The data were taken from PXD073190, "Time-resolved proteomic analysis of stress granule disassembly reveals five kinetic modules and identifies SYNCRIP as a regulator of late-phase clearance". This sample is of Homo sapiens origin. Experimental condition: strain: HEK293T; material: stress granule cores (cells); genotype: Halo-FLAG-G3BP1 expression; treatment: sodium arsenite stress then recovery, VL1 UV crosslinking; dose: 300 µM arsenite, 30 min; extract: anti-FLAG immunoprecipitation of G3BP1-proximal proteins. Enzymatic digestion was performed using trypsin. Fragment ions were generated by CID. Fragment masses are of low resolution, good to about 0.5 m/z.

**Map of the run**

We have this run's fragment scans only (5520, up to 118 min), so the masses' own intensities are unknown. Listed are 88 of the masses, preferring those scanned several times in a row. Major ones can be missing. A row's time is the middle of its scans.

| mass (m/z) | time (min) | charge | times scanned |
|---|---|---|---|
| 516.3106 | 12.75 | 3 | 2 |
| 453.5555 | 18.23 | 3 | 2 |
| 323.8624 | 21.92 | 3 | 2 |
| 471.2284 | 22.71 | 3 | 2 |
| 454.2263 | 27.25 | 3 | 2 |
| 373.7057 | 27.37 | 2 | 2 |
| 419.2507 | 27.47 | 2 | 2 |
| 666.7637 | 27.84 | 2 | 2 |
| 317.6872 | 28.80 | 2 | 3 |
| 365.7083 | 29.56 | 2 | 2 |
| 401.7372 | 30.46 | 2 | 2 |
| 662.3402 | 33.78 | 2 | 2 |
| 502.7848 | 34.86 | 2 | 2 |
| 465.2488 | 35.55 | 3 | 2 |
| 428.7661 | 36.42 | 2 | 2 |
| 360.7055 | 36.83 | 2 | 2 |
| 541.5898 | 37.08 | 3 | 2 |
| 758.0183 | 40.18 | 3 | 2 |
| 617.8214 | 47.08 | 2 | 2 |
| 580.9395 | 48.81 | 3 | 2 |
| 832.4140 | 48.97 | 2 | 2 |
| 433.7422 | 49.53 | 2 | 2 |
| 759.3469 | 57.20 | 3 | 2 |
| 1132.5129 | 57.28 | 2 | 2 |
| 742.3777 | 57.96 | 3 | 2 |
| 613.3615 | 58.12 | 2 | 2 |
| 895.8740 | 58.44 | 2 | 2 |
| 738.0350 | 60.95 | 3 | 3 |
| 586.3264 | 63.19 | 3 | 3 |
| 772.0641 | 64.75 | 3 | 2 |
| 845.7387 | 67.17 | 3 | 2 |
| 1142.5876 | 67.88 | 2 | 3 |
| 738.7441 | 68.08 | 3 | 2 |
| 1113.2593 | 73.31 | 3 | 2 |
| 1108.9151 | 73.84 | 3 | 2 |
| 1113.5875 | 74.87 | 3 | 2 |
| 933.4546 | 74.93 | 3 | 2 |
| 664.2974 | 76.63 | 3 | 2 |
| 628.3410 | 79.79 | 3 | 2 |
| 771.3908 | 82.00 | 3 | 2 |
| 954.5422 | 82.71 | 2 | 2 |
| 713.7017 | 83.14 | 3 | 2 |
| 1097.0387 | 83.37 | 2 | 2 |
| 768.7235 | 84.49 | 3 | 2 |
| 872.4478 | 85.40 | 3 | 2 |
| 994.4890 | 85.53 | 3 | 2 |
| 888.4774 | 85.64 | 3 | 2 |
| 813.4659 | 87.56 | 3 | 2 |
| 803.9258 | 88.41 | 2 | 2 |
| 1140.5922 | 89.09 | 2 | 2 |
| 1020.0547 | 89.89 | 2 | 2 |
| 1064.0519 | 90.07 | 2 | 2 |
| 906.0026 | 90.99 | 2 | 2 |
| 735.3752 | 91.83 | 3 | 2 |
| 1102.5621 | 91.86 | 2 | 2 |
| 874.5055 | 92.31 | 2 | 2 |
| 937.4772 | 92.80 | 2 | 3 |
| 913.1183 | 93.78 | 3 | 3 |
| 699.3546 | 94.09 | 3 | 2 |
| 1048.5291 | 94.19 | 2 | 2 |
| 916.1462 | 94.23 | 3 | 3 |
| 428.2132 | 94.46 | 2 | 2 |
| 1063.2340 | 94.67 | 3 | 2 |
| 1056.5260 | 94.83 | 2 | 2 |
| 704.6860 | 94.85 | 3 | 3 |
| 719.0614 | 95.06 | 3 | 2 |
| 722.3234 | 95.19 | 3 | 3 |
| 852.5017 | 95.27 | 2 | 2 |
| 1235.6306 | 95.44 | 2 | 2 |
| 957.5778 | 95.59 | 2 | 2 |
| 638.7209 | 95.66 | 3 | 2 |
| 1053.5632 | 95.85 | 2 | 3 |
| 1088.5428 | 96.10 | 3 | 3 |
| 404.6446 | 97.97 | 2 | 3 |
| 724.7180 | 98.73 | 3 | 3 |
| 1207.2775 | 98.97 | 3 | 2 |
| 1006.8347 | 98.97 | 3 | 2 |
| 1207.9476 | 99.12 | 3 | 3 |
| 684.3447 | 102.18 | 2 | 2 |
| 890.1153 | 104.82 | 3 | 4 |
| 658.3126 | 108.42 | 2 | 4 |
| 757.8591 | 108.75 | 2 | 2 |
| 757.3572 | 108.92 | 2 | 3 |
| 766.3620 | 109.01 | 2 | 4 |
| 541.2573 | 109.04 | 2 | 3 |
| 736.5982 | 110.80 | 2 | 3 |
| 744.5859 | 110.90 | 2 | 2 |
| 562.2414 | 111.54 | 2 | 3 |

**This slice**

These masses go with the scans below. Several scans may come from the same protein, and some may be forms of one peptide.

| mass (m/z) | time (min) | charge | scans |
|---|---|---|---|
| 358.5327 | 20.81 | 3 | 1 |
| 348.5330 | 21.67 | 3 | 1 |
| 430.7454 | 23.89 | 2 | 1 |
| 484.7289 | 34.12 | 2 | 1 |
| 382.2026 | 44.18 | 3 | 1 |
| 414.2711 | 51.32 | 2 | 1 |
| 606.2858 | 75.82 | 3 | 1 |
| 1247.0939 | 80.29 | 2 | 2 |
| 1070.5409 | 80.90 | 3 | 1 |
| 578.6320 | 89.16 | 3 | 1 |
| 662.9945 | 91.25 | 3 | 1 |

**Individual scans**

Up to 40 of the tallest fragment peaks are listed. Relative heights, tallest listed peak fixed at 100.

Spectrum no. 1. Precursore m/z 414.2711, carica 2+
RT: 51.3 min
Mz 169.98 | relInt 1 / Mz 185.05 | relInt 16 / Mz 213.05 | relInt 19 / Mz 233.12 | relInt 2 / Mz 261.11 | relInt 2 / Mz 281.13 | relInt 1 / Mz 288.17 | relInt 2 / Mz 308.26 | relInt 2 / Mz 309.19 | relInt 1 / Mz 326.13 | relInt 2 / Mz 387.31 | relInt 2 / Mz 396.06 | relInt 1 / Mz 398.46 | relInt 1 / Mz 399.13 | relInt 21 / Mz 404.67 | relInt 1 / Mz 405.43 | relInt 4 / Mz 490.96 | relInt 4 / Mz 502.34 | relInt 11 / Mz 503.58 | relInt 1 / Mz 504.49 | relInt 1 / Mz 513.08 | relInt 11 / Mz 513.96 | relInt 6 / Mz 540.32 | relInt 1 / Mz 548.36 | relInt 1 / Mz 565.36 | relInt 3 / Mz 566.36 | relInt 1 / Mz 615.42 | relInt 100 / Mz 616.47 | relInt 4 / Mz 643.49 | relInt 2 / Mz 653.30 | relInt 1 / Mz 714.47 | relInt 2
Assignments:
m/z 288.17: y2
m/z 387.31: y3
m/z 502.34: y4
m/z 615.42: y5
m/z 714.47: y6
m/z 213.05: b2
m/z 326.13: b3
m/z 540.32: b5
m/z 308.26: b3-H2O
m/z 185.05: a2
m/z 405.43: prec-H2O++
m/z 616.47: y5 isotope
Best hit: LVIDVIR
Estimated confidence: very high, 99%
Source protein: Structural maintenance of chromosomes protein 1A (SMC1A, Q14683)

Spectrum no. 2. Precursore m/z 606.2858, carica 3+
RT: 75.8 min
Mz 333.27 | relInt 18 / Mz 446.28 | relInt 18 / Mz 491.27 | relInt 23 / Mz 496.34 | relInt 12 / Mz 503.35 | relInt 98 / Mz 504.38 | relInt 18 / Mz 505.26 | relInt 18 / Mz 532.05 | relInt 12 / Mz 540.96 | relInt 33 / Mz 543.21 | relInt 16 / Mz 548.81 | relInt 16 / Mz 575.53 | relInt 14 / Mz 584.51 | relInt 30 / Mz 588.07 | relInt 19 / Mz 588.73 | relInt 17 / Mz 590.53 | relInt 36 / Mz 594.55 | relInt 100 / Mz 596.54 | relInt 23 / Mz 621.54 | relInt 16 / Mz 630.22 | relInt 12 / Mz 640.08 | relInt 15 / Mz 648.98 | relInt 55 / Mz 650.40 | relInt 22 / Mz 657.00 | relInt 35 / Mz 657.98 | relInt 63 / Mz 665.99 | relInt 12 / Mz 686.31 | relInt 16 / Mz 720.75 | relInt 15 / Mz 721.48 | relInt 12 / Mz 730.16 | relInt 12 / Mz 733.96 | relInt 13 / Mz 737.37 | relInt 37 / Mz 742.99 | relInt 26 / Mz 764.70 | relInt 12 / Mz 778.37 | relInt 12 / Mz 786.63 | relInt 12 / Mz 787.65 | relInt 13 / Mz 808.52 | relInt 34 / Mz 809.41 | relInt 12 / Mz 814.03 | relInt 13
Assignments: no ion series assigned
Best hit: no reliable match

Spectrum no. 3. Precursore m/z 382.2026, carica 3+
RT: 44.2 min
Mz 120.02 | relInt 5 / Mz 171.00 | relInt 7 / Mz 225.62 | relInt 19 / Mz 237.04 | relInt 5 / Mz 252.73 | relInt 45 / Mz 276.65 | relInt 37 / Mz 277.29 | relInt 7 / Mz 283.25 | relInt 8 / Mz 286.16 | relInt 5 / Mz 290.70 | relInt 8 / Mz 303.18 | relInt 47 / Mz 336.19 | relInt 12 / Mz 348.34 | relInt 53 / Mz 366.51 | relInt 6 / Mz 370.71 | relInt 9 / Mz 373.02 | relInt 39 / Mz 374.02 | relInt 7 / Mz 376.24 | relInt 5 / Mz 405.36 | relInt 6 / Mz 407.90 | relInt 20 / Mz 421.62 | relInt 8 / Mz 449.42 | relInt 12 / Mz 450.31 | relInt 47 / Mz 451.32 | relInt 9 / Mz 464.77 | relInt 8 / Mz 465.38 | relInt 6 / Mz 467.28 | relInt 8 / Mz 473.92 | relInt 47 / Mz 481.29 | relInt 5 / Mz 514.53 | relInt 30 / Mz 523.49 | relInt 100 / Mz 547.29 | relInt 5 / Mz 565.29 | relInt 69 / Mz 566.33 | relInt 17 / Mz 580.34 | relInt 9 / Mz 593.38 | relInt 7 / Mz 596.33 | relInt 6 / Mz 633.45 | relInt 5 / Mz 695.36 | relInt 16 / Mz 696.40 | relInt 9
Assignments:
m/z 303.18: y2
m/z 450.31: y3
m/z 565.29: y4
m/z 283.25: y4++
m/z 405.36: y6++
m/z 473.92: y7++
m/z 523.49: y8++
m/z 336.19: b3
m/z 449.42: b4
m/z 580.34: b5
m/z 290.70: b5++
m/z 695.36: b6
m/z 348.34: b6++
m/z 421.62: b7++
m/z 286.16: y2-NH3
m/z 547.29: y4-H2O
m/z 464.77: y7-H2O++
m/z 225.62: b4++ or y3++
m/z 376.24: prec-H2O+++
m/z 120.02: immonium F
m/z 451.32: y3 isotope
m/z 566.33: y4 isotope
Best hit: VVHIMDFQR
Estimated confidence: very high, 99%
Source protein: Matrin-3 (MATR3, P43243)

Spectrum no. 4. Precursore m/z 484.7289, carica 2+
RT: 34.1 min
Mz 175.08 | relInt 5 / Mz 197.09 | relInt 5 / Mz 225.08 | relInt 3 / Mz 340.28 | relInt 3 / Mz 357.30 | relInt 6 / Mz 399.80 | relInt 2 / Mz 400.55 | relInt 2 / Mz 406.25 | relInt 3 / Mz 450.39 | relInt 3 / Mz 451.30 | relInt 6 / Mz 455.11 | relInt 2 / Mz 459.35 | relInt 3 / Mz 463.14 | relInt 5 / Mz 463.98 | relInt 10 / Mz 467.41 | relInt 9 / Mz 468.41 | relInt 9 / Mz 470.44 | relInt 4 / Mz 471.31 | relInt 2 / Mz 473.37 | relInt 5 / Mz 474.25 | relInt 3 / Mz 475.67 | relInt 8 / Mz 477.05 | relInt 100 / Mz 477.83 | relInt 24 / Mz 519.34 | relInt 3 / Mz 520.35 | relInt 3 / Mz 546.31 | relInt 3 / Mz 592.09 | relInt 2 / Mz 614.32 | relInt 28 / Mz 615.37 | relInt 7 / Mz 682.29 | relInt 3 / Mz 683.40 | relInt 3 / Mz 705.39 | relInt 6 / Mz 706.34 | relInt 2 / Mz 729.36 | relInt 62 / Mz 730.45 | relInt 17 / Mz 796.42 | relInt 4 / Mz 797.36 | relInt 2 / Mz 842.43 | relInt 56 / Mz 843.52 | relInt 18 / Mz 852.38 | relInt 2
Assignments:
m/z 406.25: y3
m/z 519.34: y4
m/z 682.29: y5
m/z 546.31: b5-NH3
m/z 705.39: b6-H2O
Best hit: NGDYLC(cam)VK
Estimated confidence: moderate, 80%
Runners-up: other, very low, 20%
Source protein: Eukaryotic translation initiation factor 3 subunit B (EIF3B, P55884), if the peptide is right

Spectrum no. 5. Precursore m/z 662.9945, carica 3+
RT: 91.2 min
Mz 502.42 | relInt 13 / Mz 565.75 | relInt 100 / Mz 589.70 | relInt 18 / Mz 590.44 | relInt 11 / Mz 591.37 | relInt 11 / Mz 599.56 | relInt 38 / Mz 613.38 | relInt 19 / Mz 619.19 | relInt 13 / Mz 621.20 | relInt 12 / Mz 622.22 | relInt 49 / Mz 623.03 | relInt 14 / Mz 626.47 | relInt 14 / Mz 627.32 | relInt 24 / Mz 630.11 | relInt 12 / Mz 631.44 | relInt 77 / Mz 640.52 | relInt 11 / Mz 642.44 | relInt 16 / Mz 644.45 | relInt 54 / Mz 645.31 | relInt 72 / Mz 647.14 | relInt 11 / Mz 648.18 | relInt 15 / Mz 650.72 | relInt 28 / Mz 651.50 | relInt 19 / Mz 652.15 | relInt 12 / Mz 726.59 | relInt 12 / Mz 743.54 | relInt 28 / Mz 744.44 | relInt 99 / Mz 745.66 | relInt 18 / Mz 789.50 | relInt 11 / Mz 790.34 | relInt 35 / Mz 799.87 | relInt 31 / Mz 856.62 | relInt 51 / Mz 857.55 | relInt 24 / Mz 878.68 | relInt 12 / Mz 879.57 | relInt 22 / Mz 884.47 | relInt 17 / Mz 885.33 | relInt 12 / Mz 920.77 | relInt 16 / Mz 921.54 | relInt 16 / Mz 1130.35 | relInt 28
Assignments:
m/z 502.42: y4
m/z 631.44: y5
m/z 744.44: y6
m/z 857.55: y7
m/z 599.56: y10++
m/z 790.34: b7
m/z 1130.35: b10
m/z 565.75: b10++
m/z 622.22: b11++
m/z 743.54: b13++
m/z 799.87: b14++
m/z 856.62: b15++
m/z 613.38: y5-H2O or b11-H2O++
Best hit: AFM(ox)TADLPNELIELLEK with an aluminium ion in place of three protons (+23.958 Da) (unlocalised)
Estimated confidence: low, 40%
Runners-up: other, low, 60%
Source protein: Clathrin heavy chain 1 (CLTC, Q00610) (or a close relative), if the peptide is right

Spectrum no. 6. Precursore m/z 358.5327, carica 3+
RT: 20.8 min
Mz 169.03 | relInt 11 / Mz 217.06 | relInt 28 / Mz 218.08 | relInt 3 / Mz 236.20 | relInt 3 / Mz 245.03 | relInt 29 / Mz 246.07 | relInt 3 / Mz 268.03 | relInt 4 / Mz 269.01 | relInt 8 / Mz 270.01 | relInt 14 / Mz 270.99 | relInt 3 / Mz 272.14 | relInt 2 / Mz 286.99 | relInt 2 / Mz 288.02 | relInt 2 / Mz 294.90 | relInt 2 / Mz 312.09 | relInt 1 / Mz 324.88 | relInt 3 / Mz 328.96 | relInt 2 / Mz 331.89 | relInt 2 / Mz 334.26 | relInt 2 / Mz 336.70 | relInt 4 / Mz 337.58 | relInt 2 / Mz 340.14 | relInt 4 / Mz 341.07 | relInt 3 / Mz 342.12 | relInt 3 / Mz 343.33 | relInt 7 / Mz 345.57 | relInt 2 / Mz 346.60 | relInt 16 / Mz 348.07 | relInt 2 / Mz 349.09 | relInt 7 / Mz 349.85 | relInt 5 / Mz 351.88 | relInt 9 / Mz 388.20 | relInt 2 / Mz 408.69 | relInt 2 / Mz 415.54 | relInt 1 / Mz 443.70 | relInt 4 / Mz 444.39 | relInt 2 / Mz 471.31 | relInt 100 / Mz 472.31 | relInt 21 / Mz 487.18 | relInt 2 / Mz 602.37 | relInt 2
Assignments:
m/z 487.18: b4
m/z 602.37: b5
Best hit: EQTQDLIVK
Estimated confidence: high, 85%
Runners-up: other, very low, 15%
Source protein: Conserved oligomeric Golgi complex subunit 6 (COG6, Q9Y2V7)

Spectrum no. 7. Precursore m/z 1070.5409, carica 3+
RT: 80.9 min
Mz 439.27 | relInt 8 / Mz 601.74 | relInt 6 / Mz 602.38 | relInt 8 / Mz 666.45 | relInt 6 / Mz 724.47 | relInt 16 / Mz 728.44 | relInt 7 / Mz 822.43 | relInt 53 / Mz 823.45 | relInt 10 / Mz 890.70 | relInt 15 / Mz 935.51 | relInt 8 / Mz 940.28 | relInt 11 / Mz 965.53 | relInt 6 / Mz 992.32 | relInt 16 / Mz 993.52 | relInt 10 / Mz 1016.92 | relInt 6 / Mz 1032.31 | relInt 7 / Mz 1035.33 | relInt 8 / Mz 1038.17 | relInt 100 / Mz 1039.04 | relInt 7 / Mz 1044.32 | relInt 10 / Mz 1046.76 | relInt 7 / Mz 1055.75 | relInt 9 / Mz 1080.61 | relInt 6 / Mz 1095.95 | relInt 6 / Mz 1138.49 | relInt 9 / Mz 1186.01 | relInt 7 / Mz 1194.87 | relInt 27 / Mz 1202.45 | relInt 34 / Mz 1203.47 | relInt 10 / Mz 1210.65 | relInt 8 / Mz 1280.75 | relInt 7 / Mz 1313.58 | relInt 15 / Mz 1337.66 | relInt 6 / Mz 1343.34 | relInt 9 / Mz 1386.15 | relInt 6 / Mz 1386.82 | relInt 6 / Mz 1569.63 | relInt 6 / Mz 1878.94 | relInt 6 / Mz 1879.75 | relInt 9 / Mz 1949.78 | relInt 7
Assignments:
m/z 1016.92: y20++
m/z 1138.49: y23++
m/z 1386.15: y29++
m/z 1569.63: y34++
m/z 439.27: b6
m/z 935.51: b12
m/z 992.32: b13
m/z 890.70: b21++
m/z 724.47: y7-H2O
m/z 666.45: a9
m/z 993.52: b13 isotope
Best hit: AAAAPGASPSPGGDAAWSEAGPGPRPLARSASPPK
Estimated confidence: low, 60%
Runners-up: other, low, 40%
Source protein: DNA mismatch repair protein Msh6 (MSH6, P52701), if the peptide is right

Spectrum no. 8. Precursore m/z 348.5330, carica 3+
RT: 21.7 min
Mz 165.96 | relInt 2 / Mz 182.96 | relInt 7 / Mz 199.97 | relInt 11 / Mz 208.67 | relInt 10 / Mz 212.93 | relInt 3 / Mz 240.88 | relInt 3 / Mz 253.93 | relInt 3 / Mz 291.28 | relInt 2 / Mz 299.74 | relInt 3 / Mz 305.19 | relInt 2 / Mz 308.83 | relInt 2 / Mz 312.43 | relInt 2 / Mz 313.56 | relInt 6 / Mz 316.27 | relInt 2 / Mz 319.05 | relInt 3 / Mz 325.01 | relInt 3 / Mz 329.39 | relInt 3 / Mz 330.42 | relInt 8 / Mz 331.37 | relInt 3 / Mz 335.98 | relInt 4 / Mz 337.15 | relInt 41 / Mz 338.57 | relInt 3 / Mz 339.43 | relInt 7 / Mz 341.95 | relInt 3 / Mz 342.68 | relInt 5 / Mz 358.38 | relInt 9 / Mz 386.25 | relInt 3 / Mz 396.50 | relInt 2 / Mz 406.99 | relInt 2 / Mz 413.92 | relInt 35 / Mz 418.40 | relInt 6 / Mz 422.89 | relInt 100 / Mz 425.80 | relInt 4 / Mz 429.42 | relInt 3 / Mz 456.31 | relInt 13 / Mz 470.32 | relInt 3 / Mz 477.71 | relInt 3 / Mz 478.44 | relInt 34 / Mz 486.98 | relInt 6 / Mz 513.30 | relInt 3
Assignments:
m/z 422.89: y7++
m/z 199.97: b2
m/z 413.92: y7-H2O++
Best hit: AQKGELLER
Estimated confidence: low, 55%
Runners-up: AQEVAELKR, very low, 15%; other, very low, 30%
Another sequence also explains some of the peaks.
Source protein: Centromere/kinetochore protein zw10 homolog (ZW10, O43264), if the peptide is right

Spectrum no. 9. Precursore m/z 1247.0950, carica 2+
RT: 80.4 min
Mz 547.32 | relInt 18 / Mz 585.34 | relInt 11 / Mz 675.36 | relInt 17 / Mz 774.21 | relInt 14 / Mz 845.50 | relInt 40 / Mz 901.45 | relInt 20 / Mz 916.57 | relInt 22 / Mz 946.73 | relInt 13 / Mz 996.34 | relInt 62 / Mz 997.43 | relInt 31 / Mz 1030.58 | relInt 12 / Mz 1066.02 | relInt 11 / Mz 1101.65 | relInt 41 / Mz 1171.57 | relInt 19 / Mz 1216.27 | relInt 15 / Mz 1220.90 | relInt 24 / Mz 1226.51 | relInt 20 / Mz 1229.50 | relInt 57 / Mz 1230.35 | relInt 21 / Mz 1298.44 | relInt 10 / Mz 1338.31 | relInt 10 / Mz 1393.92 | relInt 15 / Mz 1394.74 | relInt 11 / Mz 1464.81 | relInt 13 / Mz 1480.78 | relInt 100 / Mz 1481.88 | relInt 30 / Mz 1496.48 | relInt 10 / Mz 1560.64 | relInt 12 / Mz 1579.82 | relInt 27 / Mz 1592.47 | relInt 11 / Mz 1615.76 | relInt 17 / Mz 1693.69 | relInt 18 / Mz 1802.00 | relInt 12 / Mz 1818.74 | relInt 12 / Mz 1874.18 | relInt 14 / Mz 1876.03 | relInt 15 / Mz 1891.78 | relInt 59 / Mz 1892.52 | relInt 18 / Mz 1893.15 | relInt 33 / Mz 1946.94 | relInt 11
Assignments:
m/z 845.50: y7
m/z 916.57: y8
m/z 1101.65: y10
m/z 1393.92: y12
m/z 1480.78: y13
m/z 1579.82: y14
m/z 1891.78: y17
m/z 946.73: y17++
m/z 1229.50: b11
m/z 585.34: b5-NH3
m/z 996.34: b9-NH3
m/z 1560.64: b14-NH3
m/z 1946.94: b18-NH3
m/z 997.43: b9-NH3 isotope
m/z 1230.35: b11 isotope
m/z 1394.74: y12 isotope
m/z 1481.88: y13 isotope
Best hit: QGNC(pam)QPTNVSEYNAAALMELLR
Estimated confidence: very low, 35%
Runners-up: other, moderate, 65%
Source protein: Angiomotin (AMOT, Q4VCS5), if the peptide is right

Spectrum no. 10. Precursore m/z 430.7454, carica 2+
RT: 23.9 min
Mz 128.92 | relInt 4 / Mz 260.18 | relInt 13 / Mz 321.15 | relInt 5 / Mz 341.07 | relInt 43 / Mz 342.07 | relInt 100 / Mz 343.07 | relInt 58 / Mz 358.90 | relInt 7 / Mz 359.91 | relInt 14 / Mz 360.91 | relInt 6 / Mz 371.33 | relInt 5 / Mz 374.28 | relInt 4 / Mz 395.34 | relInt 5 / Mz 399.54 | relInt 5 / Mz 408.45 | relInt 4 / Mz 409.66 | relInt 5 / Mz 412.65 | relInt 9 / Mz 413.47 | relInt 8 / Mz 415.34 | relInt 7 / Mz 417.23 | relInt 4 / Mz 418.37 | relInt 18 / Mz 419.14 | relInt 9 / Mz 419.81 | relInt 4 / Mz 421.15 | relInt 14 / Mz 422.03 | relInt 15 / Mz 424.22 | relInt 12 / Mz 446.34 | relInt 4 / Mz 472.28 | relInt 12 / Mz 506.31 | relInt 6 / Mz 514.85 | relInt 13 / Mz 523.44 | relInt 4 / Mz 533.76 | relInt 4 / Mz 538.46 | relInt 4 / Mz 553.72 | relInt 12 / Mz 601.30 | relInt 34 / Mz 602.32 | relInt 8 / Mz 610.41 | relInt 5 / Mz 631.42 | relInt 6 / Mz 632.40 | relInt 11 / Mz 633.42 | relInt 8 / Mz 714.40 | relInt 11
Assignments:
m/z 260.18: y2
m/z 446.34: y4
m/z 415.34: b3
m/z 601.30: b5
m/z 714.40: b6
m/z 422.03: prec-H2O++
Best hit: EERVSLK
Estimated confidence: low, 60%
Runners-up: other, low, 40%

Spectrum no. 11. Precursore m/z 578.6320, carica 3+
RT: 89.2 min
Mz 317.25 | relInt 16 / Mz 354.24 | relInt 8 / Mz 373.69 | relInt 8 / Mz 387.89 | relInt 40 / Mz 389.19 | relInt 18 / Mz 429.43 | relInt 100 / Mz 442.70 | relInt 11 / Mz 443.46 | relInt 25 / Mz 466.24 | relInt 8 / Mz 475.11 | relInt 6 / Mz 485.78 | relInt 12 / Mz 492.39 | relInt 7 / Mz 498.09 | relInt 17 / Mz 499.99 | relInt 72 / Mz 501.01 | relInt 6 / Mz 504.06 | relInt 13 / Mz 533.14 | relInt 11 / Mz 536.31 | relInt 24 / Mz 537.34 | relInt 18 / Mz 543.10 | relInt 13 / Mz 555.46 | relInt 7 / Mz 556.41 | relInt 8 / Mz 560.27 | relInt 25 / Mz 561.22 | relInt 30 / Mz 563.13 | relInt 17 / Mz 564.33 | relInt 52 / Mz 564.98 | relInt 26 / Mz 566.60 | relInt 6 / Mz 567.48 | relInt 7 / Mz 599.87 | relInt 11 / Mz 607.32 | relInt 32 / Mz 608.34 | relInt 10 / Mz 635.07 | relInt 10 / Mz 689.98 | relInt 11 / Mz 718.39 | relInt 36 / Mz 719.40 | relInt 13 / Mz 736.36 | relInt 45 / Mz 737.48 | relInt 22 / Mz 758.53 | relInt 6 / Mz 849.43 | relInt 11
Assignments:
m/z 607.32: y5
m/z 736.36: y6
m/z 849.43: y7
m/z 504.06: y12+++
m/z 443.46: b7++
m/z 499.99: b8++
m/z 564.33: b9++
m/z 608.34: y5 isotope
m/z 737.48: y6 isotope
Best hit: (pyro)-QLC(cam)RSPC(cam)LEPHILK
Estimated confidence: high, 90%
Source protein: Probable ribonuclease ZC3H12C (ZC3H12C, Q9C0D7)

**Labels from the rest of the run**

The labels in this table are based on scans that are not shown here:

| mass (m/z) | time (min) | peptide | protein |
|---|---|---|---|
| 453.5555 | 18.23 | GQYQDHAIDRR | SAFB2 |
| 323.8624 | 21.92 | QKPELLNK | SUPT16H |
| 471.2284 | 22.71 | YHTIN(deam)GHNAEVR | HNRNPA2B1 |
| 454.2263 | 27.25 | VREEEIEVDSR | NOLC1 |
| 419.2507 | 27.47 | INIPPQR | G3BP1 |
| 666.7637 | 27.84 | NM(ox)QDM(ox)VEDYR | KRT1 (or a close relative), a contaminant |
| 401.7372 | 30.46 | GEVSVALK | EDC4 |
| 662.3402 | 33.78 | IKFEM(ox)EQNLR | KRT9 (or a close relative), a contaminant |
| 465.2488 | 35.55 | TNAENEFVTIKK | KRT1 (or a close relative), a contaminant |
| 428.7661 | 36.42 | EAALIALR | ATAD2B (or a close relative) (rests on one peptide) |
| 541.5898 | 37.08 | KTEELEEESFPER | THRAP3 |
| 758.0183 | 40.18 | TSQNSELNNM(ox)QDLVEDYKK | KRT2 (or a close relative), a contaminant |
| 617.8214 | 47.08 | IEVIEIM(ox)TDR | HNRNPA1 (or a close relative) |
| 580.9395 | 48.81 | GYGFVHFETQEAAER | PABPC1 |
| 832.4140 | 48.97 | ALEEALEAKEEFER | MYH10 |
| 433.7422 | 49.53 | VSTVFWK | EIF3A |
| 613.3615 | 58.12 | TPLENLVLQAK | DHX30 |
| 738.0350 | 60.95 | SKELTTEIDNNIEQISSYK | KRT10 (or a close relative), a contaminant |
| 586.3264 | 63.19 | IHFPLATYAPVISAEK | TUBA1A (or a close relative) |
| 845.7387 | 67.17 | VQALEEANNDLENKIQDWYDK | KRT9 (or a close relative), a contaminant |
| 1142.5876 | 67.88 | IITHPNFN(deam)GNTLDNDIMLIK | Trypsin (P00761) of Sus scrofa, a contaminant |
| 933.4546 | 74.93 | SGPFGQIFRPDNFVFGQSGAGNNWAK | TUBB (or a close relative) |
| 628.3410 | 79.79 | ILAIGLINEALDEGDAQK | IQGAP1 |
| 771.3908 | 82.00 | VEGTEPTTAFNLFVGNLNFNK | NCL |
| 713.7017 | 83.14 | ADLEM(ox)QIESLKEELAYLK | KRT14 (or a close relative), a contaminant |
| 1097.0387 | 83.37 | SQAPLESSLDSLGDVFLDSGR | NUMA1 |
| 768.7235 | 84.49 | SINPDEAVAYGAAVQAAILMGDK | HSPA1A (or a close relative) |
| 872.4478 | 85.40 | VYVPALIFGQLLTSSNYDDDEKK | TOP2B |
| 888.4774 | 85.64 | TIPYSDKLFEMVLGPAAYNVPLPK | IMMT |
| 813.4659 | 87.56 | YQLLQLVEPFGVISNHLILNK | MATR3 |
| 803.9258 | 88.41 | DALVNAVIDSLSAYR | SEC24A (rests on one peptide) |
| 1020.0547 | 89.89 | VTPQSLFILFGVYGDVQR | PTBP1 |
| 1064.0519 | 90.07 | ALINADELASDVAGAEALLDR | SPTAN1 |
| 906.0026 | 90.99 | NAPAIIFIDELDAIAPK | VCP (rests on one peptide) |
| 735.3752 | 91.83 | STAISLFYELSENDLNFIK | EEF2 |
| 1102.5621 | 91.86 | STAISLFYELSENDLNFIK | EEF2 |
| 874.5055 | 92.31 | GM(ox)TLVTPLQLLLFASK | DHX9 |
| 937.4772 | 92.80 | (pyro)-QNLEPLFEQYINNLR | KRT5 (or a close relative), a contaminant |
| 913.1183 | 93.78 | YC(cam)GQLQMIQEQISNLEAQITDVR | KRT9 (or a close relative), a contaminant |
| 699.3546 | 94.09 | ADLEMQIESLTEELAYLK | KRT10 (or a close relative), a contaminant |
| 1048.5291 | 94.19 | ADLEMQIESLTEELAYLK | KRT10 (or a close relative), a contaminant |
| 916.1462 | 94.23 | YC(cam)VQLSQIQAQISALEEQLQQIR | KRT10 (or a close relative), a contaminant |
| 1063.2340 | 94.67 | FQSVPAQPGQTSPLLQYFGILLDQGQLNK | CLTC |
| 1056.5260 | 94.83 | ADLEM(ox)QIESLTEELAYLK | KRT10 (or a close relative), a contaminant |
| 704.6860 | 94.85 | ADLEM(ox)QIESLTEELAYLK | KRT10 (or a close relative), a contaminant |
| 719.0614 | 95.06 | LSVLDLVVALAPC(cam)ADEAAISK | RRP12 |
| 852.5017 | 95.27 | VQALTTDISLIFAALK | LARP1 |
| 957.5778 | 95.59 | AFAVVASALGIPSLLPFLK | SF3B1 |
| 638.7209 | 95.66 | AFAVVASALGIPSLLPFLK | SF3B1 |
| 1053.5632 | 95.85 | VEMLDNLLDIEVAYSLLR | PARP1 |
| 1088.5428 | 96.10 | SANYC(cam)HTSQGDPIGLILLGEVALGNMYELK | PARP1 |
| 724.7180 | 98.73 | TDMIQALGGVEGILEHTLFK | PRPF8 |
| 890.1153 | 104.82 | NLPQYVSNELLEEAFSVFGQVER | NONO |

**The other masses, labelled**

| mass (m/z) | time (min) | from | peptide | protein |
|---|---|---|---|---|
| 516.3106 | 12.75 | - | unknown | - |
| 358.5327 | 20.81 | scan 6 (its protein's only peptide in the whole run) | EQTQDLIVK | COG6 (rests on one peptide) |
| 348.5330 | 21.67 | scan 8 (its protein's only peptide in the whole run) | AQKGELLER (uncertain) | ZW10, if the peptide is right (rests on one peptide) |
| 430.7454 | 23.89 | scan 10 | EERVSLK (uncertain) | - |
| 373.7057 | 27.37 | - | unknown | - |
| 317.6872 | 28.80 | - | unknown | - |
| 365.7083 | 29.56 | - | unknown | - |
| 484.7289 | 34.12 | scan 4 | NGDYLC(cam)VK (uncertain) | EIF3B, if the peptide is right |
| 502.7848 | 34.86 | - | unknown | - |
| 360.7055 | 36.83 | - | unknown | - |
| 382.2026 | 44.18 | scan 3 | VVHIMDFQR | MATR3 |
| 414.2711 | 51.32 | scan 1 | LVIDVIR | SMC1A |
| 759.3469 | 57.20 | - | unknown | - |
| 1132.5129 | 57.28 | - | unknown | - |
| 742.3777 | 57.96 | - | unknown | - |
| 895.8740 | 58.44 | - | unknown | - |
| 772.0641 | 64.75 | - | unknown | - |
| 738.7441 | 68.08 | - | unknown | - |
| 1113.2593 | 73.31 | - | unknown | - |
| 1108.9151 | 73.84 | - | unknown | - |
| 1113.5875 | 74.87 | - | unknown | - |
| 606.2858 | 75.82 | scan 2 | unknown | - |
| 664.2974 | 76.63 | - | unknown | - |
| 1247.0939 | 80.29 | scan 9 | QGNC(pam)QPTNVSEYNAAALMELLR (only a guess) | AMOT, if the peptide is right |
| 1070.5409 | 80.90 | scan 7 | AAAAPGASPSPGGDAAWSEAGPGPRPLARSASPPK (uncertain) | MSH6, if the peptide is right |
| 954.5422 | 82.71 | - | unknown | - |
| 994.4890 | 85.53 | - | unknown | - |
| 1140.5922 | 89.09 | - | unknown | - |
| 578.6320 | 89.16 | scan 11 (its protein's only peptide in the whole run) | (pyro)-QLC(cam)RSPC(cam)LEPHILK | ZC3H12C (rests on one peptide) |
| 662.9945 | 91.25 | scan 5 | AFM(ox)TADLPNELIELLEK plus an aluminium ion in place of three protons (+23.958 Da), site not determined (only a guess) | CLTC (or a close relative), if the peptide is right |
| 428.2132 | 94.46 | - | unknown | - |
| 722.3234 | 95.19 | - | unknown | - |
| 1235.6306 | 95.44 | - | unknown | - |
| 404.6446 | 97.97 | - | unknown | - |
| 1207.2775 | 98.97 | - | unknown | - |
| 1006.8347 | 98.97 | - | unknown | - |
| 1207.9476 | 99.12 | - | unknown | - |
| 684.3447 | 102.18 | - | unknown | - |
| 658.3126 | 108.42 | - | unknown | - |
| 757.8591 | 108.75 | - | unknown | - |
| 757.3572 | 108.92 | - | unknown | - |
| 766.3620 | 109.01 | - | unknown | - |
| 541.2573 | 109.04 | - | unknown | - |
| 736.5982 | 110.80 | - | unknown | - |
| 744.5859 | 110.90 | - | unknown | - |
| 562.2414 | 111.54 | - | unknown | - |